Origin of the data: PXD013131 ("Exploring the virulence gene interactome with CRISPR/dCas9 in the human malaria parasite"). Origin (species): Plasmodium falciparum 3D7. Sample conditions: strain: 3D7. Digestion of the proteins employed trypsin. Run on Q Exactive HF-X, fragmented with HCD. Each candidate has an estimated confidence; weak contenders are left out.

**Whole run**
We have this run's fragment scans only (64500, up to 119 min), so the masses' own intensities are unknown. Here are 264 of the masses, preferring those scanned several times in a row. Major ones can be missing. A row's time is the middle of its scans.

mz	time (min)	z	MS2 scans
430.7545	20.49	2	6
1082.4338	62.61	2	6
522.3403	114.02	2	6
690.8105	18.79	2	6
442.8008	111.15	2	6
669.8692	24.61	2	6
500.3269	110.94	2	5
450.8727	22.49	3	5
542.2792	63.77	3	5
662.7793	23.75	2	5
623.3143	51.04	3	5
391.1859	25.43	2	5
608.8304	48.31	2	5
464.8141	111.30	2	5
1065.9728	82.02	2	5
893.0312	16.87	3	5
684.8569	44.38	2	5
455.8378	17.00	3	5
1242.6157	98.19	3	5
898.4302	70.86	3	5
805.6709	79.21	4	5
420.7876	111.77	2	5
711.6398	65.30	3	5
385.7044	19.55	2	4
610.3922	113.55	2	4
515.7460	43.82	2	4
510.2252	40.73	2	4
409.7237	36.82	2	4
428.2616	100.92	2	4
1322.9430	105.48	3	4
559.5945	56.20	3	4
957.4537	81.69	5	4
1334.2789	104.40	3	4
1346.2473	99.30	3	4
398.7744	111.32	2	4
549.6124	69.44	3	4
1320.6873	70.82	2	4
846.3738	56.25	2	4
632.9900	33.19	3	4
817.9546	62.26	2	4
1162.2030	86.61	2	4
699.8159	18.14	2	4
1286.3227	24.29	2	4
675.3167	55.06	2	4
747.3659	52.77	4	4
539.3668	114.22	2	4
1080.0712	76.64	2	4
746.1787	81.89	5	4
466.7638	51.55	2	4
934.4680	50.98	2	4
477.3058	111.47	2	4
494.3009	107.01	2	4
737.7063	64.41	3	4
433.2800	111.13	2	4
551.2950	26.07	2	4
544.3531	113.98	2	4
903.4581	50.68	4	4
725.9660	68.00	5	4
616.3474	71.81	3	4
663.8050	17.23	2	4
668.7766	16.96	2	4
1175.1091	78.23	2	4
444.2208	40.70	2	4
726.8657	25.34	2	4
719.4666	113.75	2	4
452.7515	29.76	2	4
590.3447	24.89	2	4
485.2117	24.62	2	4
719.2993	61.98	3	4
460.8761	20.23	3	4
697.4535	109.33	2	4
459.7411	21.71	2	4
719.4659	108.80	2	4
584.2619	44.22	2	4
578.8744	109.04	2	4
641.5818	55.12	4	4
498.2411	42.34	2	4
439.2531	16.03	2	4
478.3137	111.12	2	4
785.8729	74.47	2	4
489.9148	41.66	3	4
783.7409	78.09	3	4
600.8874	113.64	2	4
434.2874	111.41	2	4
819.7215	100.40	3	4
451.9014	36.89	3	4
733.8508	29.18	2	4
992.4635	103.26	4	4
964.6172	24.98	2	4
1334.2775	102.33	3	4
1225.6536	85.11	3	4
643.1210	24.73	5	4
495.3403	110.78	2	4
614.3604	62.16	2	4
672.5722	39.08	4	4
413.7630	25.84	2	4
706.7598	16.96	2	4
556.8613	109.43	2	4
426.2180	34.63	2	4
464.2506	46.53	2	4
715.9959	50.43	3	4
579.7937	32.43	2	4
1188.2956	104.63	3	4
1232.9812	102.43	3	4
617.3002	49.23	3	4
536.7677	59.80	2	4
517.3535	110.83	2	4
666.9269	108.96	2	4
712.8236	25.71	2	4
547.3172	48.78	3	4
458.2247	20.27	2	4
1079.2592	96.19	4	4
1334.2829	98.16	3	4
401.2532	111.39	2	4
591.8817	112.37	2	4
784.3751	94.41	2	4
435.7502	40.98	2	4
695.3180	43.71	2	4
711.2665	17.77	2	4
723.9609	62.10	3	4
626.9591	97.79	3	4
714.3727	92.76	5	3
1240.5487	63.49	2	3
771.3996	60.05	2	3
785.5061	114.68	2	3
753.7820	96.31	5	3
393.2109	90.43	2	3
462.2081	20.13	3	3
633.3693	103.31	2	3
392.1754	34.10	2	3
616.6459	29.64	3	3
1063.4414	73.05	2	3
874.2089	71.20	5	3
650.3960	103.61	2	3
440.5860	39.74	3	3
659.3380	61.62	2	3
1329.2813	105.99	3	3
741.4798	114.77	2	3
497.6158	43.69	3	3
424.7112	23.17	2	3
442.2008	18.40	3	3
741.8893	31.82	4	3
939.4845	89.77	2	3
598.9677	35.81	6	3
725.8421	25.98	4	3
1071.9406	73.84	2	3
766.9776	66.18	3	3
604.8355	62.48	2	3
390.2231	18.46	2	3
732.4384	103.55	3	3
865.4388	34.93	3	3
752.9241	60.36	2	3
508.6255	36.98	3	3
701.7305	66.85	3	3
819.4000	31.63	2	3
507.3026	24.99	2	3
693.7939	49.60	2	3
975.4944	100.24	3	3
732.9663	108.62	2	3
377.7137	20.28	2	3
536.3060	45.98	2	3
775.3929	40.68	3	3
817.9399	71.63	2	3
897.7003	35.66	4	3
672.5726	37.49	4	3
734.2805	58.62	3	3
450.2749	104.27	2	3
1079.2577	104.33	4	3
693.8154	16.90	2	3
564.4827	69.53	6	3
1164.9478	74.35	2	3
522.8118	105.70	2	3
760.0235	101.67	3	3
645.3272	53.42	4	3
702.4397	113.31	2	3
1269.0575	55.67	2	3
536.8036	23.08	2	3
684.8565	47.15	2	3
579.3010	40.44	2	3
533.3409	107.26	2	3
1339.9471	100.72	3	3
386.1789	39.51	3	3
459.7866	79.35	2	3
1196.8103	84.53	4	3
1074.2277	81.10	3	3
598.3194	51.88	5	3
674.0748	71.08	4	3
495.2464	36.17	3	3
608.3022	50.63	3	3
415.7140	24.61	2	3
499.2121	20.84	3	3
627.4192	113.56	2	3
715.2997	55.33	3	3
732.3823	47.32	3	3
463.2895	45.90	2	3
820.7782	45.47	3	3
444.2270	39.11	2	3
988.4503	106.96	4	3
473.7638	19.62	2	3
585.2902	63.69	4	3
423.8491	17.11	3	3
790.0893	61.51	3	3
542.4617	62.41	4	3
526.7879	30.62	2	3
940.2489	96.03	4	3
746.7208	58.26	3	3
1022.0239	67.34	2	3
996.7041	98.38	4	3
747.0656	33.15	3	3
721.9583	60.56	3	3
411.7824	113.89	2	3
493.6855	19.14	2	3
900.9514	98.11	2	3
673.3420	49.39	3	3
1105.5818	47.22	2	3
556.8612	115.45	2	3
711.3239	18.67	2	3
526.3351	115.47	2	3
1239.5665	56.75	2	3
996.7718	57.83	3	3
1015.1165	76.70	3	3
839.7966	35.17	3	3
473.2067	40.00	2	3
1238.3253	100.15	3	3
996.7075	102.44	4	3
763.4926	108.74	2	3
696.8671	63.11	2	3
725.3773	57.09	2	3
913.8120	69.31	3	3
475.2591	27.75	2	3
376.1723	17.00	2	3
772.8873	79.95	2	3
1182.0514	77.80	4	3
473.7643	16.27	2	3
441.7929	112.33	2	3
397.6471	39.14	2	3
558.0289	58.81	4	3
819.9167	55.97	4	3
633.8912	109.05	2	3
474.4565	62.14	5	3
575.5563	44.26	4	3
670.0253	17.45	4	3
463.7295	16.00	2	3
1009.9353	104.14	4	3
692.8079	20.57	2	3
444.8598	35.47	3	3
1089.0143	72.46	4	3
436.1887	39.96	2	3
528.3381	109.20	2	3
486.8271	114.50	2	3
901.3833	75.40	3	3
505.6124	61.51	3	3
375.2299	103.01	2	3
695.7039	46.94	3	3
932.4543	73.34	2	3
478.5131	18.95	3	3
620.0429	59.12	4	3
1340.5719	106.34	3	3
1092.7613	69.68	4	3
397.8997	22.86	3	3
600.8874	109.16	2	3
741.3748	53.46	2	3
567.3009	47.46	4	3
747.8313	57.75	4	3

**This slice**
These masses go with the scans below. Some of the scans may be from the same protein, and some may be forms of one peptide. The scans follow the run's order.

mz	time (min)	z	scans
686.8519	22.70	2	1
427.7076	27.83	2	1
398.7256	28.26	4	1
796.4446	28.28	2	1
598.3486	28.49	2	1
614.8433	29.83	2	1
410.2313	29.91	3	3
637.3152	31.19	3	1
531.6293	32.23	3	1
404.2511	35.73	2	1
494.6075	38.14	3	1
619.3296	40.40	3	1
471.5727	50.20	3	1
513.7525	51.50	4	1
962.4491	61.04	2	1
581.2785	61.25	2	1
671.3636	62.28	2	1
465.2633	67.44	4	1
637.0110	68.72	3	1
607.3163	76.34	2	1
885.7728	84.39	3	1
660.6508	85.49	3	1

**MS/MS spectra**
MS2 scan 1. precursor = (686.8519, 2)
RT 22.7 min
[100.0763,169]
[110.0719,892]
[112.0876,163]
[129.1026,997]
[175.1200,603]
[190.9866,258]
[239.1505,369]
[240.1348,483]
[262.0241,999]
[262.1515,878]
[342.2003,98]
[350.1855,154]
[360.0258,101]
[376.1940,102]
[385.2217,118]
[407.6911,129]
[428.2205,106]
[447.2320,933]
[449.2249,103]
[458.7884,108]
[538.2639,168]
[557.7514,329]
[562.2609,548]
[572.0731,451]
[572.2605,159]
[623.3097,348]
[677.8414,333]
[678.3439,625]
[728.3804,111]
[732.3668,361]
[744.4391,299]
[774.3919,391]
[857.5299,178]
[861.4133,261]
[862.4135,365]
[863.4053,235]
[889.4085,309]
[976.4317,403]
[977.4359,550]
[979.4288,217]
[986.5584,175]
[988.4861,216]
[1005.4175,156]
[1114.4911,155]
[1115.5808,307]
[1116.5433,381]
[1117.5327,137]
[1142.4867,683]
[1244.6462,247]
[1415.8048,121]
Likeliest peptide: QKQVDHVFSER
Estimated confidence: almost certain
From: cAMP-dependent protein kinase catalytic subunit (PF3D7_0934800, Q7K6A0)
Fragment annotation: y1 (175.12), y4 (538.26), y6 (774.39), y7 (889.41), y8 (988.49), y9 (1116.54), y10 (1244.65), b3 (385.22), b2-18 (239.15), b2-17 (240.13), precursor-18^2+ (677.84), precursor-17^2+ (678.34), H immonium (110.07), R-17 immonium (112.09)

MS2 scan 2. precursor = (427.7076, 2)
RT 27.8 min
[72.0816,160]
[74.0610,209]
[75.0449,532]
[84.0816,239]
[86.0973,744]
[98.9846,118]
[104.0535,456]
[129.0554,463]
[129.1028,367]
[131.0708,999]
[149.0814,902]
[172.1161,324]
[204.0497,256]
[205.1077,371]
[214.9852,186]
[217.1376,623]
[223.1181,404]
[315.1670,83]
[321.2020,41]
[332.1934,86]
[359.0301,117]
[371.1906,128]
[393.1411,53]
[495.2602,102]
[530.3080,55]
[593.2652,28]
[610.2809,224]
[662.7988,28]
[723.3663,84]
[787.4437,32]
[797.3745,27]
Likeliest peptide: MIDYNAK
Estimated confidence: almost certain
From: Karyopherin beta (PF3D7_0524000, Q8I3M5)
Fragment annotation: y3 (332.19), y4 (495.26), y5 (610.28), y6 (723.37), y1-18 (129.10), y3-17 (315.17), y5-17 (593.27), a2 (217.14), int(DYN) (393.14), K-17 immonium (84.08), L/I immonium (86.10), M immonium (104.05)

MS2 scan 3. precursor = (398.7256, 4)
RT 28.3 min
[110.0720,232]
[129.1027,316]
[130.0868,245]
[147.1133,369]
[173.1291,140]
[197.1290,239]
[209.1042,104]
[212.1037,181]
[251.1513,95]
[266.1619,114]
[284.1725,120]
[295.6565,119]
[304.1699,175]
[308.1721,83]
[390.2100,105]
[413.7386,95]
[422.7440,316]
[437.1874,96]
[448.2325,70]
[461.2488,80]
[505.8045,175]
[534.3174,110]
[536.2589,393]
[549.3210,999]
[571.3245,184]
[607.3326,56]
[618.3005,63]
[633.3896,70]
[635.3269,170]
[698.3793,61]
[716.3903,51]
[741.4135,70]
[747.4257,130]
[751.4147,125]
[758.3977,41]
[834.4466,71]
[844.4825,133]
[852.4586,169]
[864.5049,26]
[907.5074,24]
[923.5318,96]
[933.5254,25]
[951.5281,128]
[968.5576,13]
Likeliest peptide: VAHNNVLPNVHLHK
Estimated confidence: almost certain
From: 60S ribosomal protein L13 (PF3D7_0814000, Q8IAX6)
Fragment annotation: y1 (147.11), y2 (284.17), y4 (534.32), y5 (633.39), y6 (747.43), y7 (844.48), y7^2+ (422.74), b3 (308.17), b5 (536.26), b6 (635.33), y1-18 (129.10), y1-17 (130.09), y2-18 (266.16), b6-17 (618.30), a6 (607.33), int(AHNN) (437.19), int(PNVH) (448.23), int(PNVHLH) (698.38), H immonium (110.07)

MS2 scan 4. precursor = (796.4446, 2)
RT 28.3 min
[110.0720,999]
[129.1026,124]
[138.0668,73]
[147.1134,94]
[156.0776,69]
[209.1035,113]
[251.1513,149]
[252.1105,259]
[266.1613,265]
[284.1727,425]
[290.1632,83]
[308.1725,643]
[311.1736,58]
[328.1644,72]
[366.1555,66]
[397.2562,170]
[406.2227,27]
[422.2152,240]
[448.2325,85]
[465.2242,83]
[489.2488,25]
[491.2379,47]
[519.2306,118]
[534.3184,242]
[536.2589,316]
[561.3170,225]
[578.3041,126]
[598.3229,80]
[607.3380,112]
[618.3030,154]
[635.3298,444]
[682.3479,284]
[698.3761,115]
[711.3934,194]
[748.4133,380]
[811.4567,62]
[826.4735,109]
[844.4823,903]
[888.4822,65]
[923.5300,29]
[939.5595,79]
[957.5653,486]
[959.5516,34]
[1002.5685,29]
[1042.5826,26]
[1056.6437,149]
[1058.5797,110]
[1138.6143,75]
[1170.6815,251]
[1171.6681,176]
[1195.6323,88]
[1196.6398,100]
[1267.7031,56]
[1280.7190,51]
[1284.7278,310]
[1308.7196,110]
Same neutral mass as scan 3, in a different charge state and at about the same time. Recurring here: scan 3's b3, b5, b6, y1, y2, y4 and y7.
Likeliest peptide: VAHNNVLPNVHLHK
Estimated confidence: almost certain
From: 60S ribosomal protein L13 (PF3D7_0814000, Q8IAX6)
Fragment annotation: y1 (147.11), y2 (284.17), y3 (397.26), y4 (534.32), y7 (844.48), y8 (957.57), y9 (1056.64), y10 (1170.68), y11 (1284.73), y12^2+ (711.39), b3 (308.17), b4 (422.22), b5 (536.26), b6 (635.33), b7 (748.41), b10 (1058.58), b11 (1195.63), b11^2+ (598.32), b12 (1308.72), y1-18 (129.10), y2-18 (266.16), y11-17 (1267.70), b3-18 (290.16), b5-17 (519.23), b6-17 (618.30), a6 (607.34), a12 (1280.72), int(AH) (209.10), int(HL) (251.15), int(HN) (252.11), int(PNV) (311.17), int(NNV) (328.16), int(HNN) (366.16), int(PNVH) (448.23), int(HNNV) (465.22), int(PNVHL) (561.32), int(PNVHLH) (698.38), H immonium (110.07), b11 iso1 (1196.64)

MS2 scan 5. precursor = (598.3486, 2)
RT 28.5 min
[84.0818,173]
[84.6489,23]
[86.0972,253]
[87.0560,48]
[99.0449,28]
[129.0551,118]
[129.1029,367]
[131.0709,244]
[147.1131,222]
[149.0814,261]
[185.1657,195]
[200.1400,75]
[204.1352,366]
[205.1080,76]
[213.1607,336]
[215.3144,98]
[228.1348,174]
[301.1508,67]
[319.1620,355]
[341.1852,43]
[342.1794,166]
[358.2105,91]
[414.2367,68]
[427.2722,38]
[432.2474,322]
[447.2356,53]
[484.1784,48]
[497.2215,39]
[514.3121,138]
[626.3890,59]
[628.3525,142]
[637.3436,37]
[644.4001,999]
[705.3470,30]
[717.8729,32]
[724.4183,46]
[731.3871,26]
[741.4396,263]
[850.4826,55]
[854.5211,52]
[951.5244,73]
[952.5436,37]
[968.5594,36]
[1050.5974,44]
Likeliest peptide: LNNILNPNRK
Estimated confidence: almost certain
From: Karyopherin beta (PF3D7_0524000, Q8I3M5)
Fragment annotation: y1 (147.11), y4 (514.31), y5 (628.35), y6 (741.44), y7 (854.52), y8 (968.56), b2 (228.13), b3 (342.18), y1-18 (129.10), y6-17 (724.42), a2 (200.14), K-17 immonium (84.08), L/I immonium (86.10), N immonium (87.06)

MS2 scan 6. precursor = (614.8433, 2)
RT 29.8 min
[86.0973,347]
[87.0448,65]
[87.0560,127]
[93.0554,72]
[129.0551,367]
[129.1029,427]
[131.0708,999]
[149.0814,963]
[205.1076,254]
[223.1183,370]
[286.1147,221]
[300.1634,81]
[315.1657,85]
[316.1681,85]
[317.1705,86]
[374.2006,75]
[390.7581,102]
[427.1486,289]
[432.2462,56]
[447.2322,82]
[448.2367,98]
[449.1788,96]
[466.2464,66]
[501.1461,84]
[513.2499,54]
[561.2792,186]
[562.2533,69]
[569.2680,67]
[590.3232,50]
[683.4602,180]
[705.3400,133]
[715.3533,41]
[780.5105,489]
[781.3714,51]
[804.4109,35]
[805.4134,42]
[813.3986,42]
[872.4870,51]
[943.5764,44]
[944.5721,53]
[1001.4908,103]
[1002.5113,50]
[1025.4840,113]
Likeliest peptide: NGNYPPVAIKR
Estimated confidence: highly likely
From: cAMP-dependent protein kinase catalytic subunit (PF3D7_0934800, Q7K6A0)
Fragment annotation: y6 (683.46), y7 (780.51), y7^2+ (390.76), y8 (943.58), b3 (286.11), b4 (449.18), b8 (813.40), a1 (87.06), L/I immonium (86.10), y8 iso1 (944.57)

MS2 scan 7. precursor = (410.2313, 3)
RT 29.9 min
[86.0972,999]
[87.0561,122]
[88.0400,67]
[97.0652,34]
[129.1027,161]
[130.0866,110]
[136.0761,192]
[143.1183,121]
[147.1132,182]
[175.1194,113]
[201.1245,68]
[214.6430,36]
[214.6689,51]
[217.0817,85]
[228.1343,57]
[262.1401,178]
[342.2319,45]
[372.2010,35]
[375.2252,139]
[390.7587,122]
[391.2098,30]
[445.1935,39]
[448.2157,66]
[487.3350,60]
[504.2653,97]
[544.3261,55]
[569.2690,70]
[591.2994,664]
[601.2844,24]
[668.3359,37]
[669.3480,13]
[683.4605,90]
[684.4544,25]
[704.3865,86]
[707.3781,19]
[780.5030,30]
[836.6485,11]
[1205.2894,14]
The same neutral mass as scan 6, at another charge and at about the same time. Recurring here: that scan's y6, y7 and y7^2+.
Likeliest peptide: NGNYPPVAIKR
Estimated confidence: highly likely
From: cAMP-dependent protein kinase catalytic subunit (PF3D7_0934800, Q7K6A0)
Fragment annotation: y1 (175.12), y4 (487.34), y6 (683.46), y6^2+ (342.23), y7 (780.50), y7^2+ (390.76), a1 (87.06), L/I immonium (86.10), Y immonium (136.08)

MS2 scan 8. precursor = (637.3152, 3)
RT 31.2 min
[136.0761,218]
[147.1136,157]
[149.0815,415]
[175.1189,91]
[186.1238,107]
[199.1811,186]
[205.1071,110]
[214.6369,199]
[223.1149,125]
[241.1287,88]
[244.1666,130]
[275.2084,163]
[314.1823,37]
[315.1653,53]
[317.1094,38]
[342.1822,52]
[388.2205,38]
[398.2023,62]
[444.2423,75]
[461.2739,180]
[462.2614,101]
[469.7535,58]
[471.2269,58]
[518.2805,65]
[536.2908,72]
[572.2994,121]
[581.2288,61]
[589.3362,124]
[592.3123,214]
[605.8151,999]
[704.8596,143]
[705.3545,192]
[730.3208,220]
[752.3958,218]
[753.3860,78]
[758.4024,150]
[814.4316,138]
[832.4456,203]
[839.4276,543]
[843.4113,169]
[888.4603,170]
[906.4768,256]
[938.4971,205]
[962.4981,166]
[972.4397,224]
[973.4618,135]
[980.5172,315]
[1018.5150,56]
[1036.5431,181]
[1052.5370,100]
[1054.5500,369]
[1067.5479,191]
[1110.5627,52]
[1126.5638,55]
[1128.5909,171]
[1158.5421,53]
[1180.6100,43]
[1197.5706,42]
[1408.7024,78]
Likeliest peptide: GGSDGKPMIEVSYQGEKK
Estimated confidence: almost certain
From: Heat shock 70 kDa protein (PF3D7_0831700, K7NTP5)
Fragment annotation: y1 (147.11), y2 (275.21), y4 (461.27), y5 (589.34), y6 (752.40), y7 (839.43), y8 (938.50), y8^2+ (469.75), y9 (1067.55), y10 (1180.61), y12 (1408.70), y12^2+ (704.86), b4 (317.11), b8 (730.32), b9 (843.41), b10 (972.44), b12 (1158.54), y4-17 (444.24), y5-17 (572.30), int(GEK) (315.17), int(DGKP) (398.20), int(PMIE) (471.23), Y immonium (136.08)

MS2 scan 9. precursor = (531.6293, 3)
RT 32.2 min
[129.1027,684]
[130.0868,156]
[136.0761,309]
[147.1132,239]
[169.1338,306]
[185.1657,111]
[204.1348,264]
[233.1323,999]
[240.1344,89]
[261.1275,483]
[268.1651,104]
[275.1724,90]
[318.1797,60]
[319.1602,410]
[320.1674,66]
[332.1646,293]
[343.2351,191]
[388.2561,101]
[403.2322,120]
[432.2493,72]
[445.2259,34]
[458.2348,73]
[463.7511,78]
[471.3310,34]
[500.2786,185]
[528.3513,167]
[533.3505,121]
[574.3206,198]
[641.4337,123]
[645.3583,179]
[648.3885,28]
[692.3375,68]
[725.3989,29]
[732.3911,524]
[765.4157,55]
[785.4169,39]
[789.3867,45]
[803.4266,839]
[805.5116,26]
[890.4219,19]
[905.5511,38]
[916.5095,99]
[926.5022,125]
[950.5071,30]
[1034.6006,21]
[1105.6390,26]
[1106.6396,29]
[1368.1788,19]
Likeliest peptide: MKEVAETYLGKPVK
Estimated confidence: almost certain
From: Heat shock 70 kDa protein (PF3D7_0831700, K7NTP5)
Fragment annotation: y1 (147.11), y3 (343.24), y4 (471.33), y5 (528.35), y6 (641.43), y8 (905.55), y9 (1034.60), y10 (1105.64), b7 (789.39), y1-18 (129.10), y1-17 (130.09), Y immonium (136.08), y10 iso1 (1106.64)

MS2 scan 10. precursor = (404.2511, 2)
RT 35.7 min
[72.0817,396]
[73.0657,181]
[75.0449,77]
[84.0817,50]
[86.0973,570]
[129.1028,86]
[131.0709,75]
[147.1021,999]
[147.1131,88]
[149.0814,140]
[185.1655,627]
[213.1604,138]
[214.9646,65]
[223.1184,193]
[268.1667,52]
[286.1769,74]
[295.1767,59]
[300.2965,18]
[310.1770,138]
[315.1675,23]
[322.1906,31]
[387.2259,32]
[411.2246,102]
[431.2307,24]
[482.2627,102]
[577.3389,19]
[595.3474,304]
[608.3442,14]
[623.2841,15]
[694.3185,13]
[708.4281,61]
Likeliest peptide: VILATYK
Estimated confidence: almost certain
From: cAMP-dependent protein kinase catalytic subunit (PF3D7_0934800, Q7K6A0)
Fragment annotation: y1 (147.11), y2 (310.18), y3 (411.22), y4 (482.26), y5 (595.35), y6 (708.43), b2 (213.16), y1-18 (129.10), y5-18 (577.34), a2 (185.17), int(LAT-18) (268.17), int(LAT) (286.18), V immonium (72.08), K-17 immonium (84.08), L/I immonium (86.10)

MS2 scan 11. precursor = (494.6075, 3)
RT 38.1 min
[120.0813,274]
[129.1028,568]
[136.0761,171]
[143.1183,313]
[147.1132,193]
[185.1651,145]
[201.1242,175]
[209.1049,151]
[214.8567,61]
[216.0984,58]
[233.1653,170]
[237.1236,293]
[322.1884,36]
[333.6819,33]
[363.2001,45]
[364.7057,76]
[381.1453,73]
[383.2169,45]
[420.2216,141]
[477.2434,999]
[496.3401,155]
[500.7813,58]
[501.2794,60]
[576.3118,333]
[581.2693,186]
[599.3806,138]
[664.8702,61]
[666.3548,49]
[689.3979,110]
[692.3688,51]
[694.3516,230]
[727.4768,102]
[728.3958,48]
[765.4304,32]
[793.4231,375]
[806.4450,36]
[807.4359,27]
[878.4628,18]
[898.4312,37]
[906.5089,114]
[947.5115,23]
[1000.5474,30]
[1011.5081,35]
Likeliest peptide: SQVHEIVLVGGSTR
Estimated confidence: almost certain
From: Heat shock 70 kDa protein (PF3D7_0831700, K7NTP5)
Fragment annotation: y3 (363.20), y4 (420.22), y5 (477.24), y6 (576.31), y7 (689.40), b2 (216.10), b5 (581.27), b6 (694.35), b7 (793.42), b8 (906.51), a6 (666.35), a7 (765.43)

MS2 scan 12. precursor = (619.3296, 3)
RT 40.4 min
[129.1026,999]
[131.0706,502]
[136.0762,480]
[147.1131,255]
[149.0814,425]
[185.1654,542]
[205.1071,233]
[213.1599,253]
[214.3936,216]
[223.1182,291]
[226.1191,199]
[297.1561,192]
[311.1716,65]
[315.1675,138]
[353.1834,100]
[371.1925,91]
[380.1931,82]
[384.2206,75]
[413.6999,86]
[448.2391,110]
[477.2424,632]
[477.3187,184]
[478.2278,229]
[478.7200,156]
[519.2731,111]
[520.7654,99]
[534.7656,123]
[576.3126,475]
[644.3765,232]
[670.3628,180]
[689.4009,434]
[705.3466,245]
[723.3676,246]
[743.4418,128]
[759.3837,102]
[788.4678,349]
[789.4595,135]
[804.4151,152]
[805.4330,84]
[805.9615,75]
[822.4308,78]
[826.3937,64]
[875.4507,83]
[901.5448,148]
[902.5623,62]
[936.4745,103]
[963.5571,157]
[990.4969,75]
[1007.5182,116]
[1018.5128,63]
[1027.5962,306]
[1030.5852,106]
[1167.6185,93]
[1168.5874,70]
Against scan 11, this peptide measures about 374.17 Da heavier. The peaks in common include scan 11's y5, y6 and y7.
Likeliest peptide: MDKSQVHEIVLVGGSTR
Estimated confidence: highly likely
From: Heat shock 70 kDa protein (PF3D7_0831700, K7NTP5)
Fragment annotation: y5 (477.24), y6 (576.31), y7 (689.40), y8 (788.47), y9 (901.54), y10 (1030.59), b7 (826.39), b7^2+ (413.70), b8^2+ (478.23), b9^2+ (534.77), int(SQV-18) (297.16), int(SQV) (315.17), int(HEI) (380.19)

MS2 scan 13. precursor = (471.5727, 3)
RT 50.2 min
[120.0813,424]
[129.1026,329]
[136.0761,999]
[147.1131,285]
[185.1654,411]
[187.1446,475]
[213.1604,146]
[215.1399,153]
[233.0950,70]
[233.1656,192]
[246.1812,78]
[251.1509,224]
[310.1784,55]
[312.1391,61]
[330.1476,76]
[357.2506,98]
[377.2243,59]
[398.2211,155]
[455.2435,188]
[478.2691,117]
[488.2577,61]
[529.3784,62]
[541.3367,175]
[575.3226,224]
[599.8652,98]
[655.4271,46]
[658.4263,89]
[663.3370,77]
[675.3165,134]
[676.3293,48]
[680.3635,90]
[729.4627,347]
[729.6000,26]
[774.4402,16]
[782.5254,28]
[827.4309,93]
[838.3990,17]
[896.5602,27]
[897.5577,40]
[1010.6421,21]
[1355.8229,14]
Likeliest peptide: LHFYNYPTMVK
Estimated confidence: almost certain
From: ABC transporter E family member 1, putative (PF3D7_1368200, Q8I6Z4)
Fragment annotation: y1 (147.11), y2 (246.18), y3 (377.22), y4 (478.27), y5 (575.32), b2 (251.15), b3 (398.22), b5 (675.32), b6 (838.40), y1-18 (129.10), int(TM) (233.10), int(PTM-18) (312.14), int(PTM) (330.15), F immonium (120.08), Y immonium (136.08)

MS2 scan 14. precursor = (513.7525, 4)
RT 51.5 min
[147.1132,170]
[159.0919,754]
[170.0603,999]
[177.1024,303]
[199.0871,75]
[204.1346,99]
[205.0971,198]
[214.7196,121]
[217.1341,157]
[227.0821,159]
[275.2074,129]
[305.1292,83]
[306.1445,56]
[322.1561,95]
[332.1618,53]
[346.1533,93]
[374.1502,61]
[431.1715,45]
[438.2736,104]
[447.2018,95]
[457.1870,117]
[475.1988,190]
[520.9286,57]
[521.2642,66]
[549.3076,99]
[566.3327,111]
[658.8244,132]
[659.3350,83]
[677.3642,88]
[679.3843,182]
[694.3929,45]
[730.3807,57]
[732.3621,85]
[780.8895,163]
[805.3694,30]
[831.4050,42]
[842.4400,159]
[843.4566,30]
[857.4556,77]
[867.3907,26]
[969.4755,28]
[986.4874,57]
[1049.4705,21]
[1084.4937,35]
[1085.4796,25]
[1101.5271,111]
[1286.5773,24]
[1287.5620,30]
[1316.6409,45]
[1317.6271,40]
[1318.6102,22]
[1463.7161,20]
Likeliest peptide: WGFTPFSKDEYQQYKK
Estimated confidence: almost certain
From: 60S ribosomal protein L10, putative (PF3D7_1414300, Q8ILV2)
Fragment annotation: y1 (147.11), y2 (275.21), y3 (438.27), y4 (566.33), y5 (694.39), y6 (857.46), y7 (986.49), y8 (1101.53), y10 (1316.64), y10^2+ (658.82), y11 (1463.72), y11^2+ (732.36), y12^2+ (780.89), y12^3+ (520.93), y13^2+ (831.41), y4-17 (549.31), y5-17 (677.36), y7-17 (969.48), y8-17 (1084.49), b7-18 (805.37), b9-17 (1049.47), int(GFT) (306.14), int(PFS) (332.16), W immonium (159.09), y12^3+ iso1 (521.26)

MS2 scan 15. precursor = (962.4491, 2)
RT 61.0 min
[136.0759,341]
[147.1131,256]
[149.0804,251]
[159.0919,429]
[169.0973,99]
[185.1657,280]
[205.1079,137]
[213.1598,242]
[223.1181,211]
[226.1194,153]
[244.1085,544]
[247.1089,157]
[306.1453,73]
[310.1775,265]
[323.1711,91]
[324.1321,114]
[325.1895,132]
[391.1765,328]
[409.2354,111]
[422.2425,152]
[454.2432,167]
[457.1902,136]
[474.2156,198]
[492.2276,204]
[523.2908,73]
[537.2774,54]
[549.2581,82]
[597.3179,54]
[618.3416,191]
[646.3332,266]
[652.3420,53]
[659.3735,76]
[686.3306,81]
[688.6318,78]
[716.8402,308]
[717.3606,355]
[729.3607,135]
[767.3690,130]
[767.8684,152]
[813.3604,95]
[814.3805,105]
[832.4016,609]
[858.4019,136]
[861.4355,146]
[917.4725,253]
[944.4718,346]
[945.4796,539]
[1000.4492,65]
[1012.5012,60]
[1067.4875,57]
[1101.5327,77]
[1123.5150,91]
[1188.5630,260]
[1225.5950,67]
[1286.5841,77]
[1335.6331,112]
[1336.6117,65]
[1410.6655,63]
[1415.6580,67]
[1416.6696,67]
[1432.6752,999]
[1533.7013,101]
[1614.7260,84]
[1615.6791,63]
Relative to scan 14, this peptide measures about 128.10 Da lighter. Recurring here: that scan's y1. Moved by the same mass: scan 14's y3 to 310.18 (y2 here), y6 to 729.36 (y5 here), y7 to 858.40 (y6 here), y10 to 1188.56 (y9 here), y11 to 1335.63 (y10 here).
Likeliest peptide: WGFTPFSKDEYQQYK
Estimated confidence: almost certain
From: 60S ribosomal protein L10, putative (PF3D7_1414300, Q8ILV2)
Fragment annotation: y1 (147.11), y2 (310.18), y5 (729.36), y6 (858.40), y8 (1101.53), y9 (1188.56), y10 (1335.63), y11 (1432.68), y11^2+ (716.84), y12 (1533.70), y12^2+ (767.37), b2 (244.11), b3 (391.18), b4 (492.23), b13 (1614.73), y11-17 (1415.66), y13-17^2+ (832.40), b4-18 (474.22), int(GFT) (306.15), Y immonium (136.08), W immonium (159.09), y12^2+ iso1 (767.87), y11-17 iso1 (1416.67)

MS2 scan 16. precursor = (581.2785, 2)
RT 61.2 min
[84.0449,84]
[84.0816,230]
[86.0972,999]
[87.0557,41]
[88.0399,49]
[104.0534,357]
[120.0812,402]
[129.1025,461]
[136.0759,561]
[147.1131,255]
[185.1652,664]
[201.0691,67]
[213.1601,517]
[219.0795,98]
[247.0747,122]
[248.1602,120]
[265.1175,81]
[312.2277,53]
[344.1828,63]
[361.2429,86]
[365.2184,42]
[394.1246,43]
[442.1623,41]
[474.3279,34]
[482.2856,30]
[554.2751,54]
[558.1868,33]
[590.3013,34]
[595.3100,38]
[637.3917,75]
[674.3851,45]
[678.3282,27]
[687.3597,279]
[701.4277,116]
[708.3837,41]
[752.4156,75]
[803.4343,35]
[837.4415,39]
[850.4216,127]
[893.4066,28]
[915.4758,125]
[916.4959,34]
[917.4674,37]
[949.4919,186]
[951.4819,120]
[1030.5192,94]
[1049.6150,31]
Likeliest peptide: MDYDYILTK
Estimated confidence: almost certain
From: Phosphoglycerate mutase, putative (PF3D7_0310300, C0H469)
Fragment annotation: y1 (147.11), y2 (248.16), y3 (361.24), y4 (474.33), y5 (637.39), y6 (752.42), y7 (915.48), y8 (1030.52), b2 (247.07), y1-18 (129.10), a2 (219.08), int(DYD) (394.12), int(YDY) (442.16), K-17 immonium (84.08), L/I immonium (86.10), D immonium (88.04), M immonium (104.05), Y immonium (136.08)

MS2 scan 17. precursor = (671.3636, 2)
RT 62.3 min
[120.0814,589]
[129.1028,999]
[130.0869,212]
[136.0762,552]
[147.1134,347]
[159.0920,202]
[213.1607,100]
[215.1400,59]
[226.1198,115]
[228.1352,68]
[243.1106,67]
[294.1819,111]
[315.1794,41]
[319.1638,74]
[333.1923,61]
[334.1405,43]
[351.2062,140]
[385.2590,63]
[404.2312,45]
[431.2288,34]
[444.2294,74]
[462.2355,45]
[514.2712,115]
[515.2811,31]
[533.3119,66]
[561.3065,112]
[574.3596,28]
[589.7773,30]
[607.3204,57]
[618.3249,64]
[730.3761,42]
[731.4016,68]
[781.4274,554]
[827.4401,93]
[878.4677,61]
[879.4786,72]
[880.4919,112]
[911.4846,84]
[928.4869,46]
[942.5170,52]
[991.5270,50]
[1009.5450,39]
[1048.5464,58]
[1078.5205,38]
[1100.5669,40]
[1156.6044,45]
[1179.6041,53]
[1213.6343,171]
Likeliest peptide: KGFEVPGLYGFK
Estimated confidence: almost certain
From: Succinate dehydrogenase subunit 4, putative (PF3D7_1010300, Q8IJU2)
Fragment annotation: y1 (147.11), y2 (294.18), y3 (351.21), y4 (514.27), y7 (781.43), y8 (880.49), y9 (1009.55), y10 (1156.60), y11 (1213.63), y11^2+ (607.32), b3 (333.19), b4 (462.24), b5 (561.31), b9 (991.53), b10 (1048.55), y1-18 (129.10), y1-17 (130.09), b3-18 (315.18), b4-18 (444.23), a5 (533.31), int(GFE) (334.14), int(PGLY) (431.23), F immonium (120.08), Y immonium (136.08)

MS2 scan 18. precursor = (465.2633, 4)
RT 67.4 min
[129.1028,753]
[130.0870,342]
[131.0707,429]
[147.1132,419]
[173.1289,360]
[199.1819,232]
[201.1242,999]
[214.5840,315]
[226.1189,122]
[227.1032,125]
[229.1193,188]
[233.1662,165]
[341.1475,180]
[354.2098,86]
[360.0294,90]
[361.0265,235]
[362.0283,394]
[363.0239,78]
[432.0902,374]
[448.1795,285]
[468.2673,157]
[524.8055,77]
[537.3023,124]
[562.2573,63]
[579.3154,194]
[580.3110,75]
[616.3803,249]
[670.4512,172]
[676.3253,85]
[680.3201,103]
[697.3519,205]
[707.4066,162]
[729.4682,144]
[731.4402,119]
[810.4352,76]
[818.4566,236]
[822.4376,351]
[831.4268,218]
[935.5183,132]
Likeliest peptide: DLKPENLLLDKDGFIK
Estimated confidence: almost certain
From: cAMP-dependent protein kinase catalytic subunit (PF3D7_0934800, Q7K6A0)
Fragment annotation: y1 (147.11), y5 (579.32), y6 (707.41), y6^2+ (354.21), y7 (822.44), y8 (935.52), y8^2+ (468.27), y9^2+ (524.81), b2 (229.12), b6 (697.35), b7 (810.44), y1-18 (129.10), y1-17 (130.09), b6-17 (680.32), a2 (201.12), int(PEN) (341.15)

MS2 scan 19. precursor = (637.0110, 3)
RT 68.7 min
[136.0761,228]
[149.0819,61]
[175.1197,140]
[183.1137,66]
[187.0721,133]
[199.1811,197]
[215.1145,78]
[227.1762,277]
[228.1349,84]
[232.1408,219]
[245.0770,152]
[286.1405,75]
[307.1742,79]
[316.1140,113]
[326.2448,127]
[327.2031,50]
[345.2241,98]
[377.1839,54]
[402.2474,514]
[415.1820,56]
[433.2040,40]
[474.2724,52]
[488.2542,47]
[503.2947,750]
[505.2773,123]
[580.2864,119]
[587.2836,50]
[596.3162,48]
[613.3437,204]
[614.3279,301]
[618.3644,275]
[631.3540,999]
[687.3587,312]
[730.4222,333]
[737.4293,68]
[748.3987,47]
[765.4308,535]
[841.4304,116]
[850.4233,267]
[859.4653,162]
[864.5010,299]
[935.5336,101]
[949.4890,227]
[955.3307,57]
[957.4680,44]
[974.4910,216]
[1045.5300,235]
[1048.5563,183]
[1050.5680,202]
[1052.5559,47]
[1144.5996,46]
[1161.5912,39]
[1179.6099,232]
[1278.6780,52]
Likeliest peptide: KYNVLFVADEVQTGLGR
Estimated confidence: almost certain
From: Ornithine aminotransferase (OAT, Q6LFH8)
Fragment annotation: y1 (175.12), y2 (232.14), y3 (345.22), y4 (402.25), y5 (503.29), y6 (631.35), y7 (730.42), y8 (859.47), y9 (974.49), y10 (1045.53), y11 (1144.60), b4 (505.28), b5 (618.36), b6 (765.43), b7 (864.50), b8 (935.53), b9 (1050.57), b10 (1179.61), b11 (1278.68), y2-17 (215.11), y6-18 (613.34), y6-17 (614.33), y6-18^2+ (307.17), y9-17 (957.47), b4-17 (488.25), b6-17 (748.40), b10-18 (1161.59), int(AD) (187.07), int(VQ) (228.13), int(DE) (245.08), int(VAD) (286.14), int(ADE) (316.11), int(NVL) (327.20), int(YNV) (377.18), int(VADE) (415.18), int(NVLF) (474.27), Y immonium (136.08)

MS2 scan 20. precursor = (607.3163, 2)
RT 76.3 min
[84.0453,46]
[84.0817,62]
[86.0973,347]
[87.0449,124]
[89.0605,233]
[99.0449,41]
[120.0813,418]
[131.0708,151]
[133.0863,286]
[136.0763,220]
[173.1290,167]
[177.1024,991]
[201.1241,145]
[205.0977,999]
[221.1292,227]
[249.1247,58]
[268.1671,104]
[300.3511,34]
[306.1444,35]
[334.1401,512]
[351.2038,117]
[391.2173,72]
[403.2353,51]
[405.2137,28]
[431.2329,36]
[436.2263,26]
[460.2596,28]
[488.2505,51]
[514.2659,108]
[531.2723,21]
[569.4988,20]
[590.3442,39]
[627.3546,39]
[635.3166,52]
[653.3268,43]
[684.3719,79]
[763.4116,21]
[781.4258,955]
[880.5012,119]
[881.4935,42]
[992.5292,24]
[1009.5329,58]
Compared with scan 17, this peptide measures about 128.09 Da lighter. The peaks in common include scan 17's y3, y4, y7, y8 and y9. Moved by the same mass: that scan's b3 to 205.10 (b2 here), b4 to 334.14 (b3 here).
Likeliest peptide: GFEVPGLYGFK
Estimated confidence: almost certain
From: Succinate dehydrogenase subunit 4, putative (PF3D7_1010300, Q8IJU2)
Fragment annotation: y3 (351.20), y4 (514.27), y5 (627.35), y6 (684.37), y7 (781.43), y7^2+ (391.22), y8 (880.50), y9 (1009.53), b2 (205.10), b3 (334.14), a2 (177.10), a3 (306.14), int(PGL) (268.17), int(PGLY) (431.23), int(PGLYG) (488.25), int(PGLYGF) (635.32), E-18 immonium (84.05), K-17 immonium (84.08), L/I immonium (86.10), F immonium (120.08), Y immonium (136.08)

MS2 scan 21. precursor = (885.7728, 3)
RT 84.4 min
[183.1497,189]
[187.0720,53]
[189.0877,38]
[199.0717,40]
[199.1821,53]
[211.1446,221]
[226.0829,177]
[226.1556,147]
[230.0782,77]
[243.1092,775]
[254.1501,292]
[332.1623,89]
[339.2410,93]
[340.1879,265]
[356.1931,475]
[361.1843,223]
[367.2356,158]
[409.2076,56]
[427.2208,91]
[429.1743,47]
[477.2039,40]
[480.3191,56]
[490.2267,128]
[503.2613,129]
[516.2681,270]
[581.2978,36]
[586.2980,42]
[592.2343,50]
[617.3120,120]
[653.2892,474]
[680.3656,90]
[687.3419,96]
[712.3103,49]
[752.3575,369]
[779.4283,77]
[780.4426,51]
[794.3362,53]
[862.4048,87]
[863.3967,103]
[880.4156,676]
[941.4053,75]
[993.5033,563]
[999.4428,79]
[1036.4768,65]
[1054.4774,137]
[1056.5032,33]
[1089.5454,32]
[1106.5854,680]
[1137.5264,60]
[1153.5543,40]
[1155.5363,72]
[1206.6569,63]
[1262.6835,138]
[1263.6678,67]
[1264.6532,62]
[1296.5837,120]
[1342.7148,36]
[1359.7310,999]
Likeliest peptide: NQIFTTYADNQPGVLIQVYEGER
Estimated confidence: almost certain
From: Heat shock 70 kDa protein (PF3D7_0831700, K7NTP5)
Fragment annotation: y3 (361.18), y4 (490.23), y5 (653.29), y6 (752.36), y7 (880.42), y8 (993.50), y9 (1106.59), y11 (1262.68), y12 (1359.73), y12^2+ (680.37), b2 (243.11), b3 (356.19), b4 (503.26), b9 (1054.48), b11 (1296.58), y7-18 (862.40), y7-17 (863.40), y12-17 (1342.71), b2-17 (226.08), b5-18 (586.30), b6-18 (687.34), b9-18 (1036.48), int(AD) (187.07), int(DN) (230.08), int(PGV) (254.15), int(PGVL) (367.24), int(ADNQ) (429.17), int(PGVLI) (480.32)

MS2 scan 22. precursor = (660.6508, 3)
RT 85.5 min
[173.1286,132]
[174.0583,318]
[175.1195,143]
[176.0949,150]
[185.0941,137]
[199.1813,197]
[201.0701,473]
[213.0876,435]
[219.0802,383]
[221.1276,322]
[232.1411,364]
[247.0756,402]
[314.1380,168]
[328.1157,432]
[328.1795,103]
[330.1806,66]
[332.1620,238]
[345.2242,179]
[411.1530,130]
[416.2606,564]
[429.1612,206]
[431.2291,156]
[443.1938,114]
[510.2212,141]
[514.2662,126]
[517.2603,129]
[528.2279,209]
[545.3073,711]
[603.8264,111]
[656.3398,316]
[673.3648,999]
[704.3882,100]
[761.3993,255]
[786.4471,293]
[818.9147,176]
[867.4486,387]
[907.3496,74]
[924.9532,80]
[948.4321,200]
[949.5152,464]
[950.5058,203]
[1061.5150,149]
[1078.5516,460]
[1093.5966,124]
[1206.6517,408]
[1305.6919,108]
Likeliest peptide: MDPDDTVKEYIQEAIGR
Estimated confidence: almost certain
From: Karyopherin beta (PF3D7_0524000, Q8I3M5)
Fragment annotation: y1 (175.12), y2 (232.14), y3 (345.22), y4 (416.26), y5 (545.31), y6 (673.36), y7 (786.45), y8 (949.52), y9 (1078.55), y10 (1206.65), y10^2+ (603.83), y13^2+ (761.40), y14^2+ (818.91), y15^2+ (867.45), y16^2+ (924.95), b2 (247.08), y6-17 (656.34), y6-18^2+ (328.18), y9-17 (1061.52), b8-17^2+ (443.19), a2 (219.08), int(DP-28) (185.09), int(DP) (213.09), int(DPD) (328.12), int(PDDT) (429.16), int(PDDTV) (528.23)

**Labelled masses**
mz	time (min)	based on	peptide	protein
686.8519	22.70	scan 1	QKQVDHVFSER	cAMP-dependent protein kinase catalytic subunit (Q7K6A0)
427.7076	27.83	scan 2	MIDYNAK	Karyopherin beta (Q8I3M5)
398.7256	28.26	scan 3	VAHNNVLPNVHLHK	60S ribosomal protein L13 (Q8IAX6)
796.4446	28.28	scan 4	VAHNNVLPNVHLHK	60S ribosomal protein L13 (Q8IAX6)
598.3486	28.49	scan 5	LNNILNPNRK	Karyopherin beta (Q8I3M5)
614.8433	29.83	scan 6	NGNYPPVAIKR	cAMP-dependent protein kinase catalytic subunit (Q7K6A0)
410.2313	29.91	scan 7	NGNYPPVAIKR	cAMP-dependent protein kinase catalytic subunit (Q7K6A0)
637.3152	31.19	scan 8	GGSDGKPMIEVSYQGEKK	Heat shock 70 kDa protein (K7NTP5)
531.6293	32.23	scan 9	MKEVAETYLGKPVK	Heat shock 70 kDa protein (K7NTP5)
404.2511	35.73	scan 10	VILATYK	cAMP-dependent protein kinase catalytic subunit (Q7K6A0)
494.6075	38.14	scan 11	SQVHEIVLVGGSTR	Heat shock 70 kDa protein (K7NTP5)
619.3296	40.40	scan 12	MDKSQVHEIVLVGGSTR	Heat shock 70 kDa protein (K7NTP5)
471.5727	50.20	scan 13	LHFYNYPTMVK	ABC transporter E family member 1, putative (Q8I6Z4)
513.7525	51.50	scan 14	WGFTPFSKDEYQQYKK	60S ribosomal protein L10, putative (Q8ILV2)
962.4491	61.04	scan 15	WGFTPFSKDEYQQYK	60S ribosomal protein L10, putative (Q8ILV2)
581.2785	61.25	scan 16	MDYDYILTK	Phosphoglycerate mutase, putative (C0H469)
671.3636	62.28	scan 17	KGFEVPGLYGFK	Succinate dehydrogenase subunit 4, putative (Q8IJU2)
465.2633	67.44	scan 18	DLKPENLLLDKDGFIK	cAMP-dependent protein kinase catalytic subunit (Q7K6A0)
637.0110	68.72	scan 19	KYNVLFVADEVQTGLGR	OAT
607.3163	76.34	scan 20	GFEVPGLYGFK	Succinate dehydrogenase subunit 4, putative (Q8IJU2)
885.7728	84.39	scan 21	NQIFTTYADNQPGVLIQVYEGER	Heat shock 70 kDa protein (K7NTP5)
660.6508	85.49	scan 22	MDPDDTVKEYIQEAIGR	Karyopherin beta (Q8I3M5)

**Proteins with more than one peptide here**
- Scans 1, 6, 7, 10 and 18: 4 peptides of cAMP-dependent protein kinase catalytic subunit (PF3D7_0934800, Q7K6A0). These scans cover residues 48-65, 74-84 and 158-173 of its 342 residues.
- Scans 2, 5 and 22: 3 peptides of Karyopherin beta (PF3D7_0524000, Q8I3M5). These scans cover residues 263-269, 616-632 and 1114-1123 of its 1123 residues.
- Scans 8, 9, 11, 12 and 21: 5 peptides of Heat shock 70 kDa protein (PF3D7_0831700, K7NTP5). These scans cover residues 125-142, 157-170, 357-373 and 456-478 of its 679 residues.
- Scans 14 and 15: 2 peptides of 60S ribosomal protein L10, putative (PF3D7_1414300, Q8ILV2). These scans cover residues 171-186 of its 219 residues.
- Scans 17 and 20: 2 peptides of Succinate dehydrogenase subunit 4, putative (PF3D7_1010300, Q8IJU2). These scans cover residues 12-23 of its 118 residues.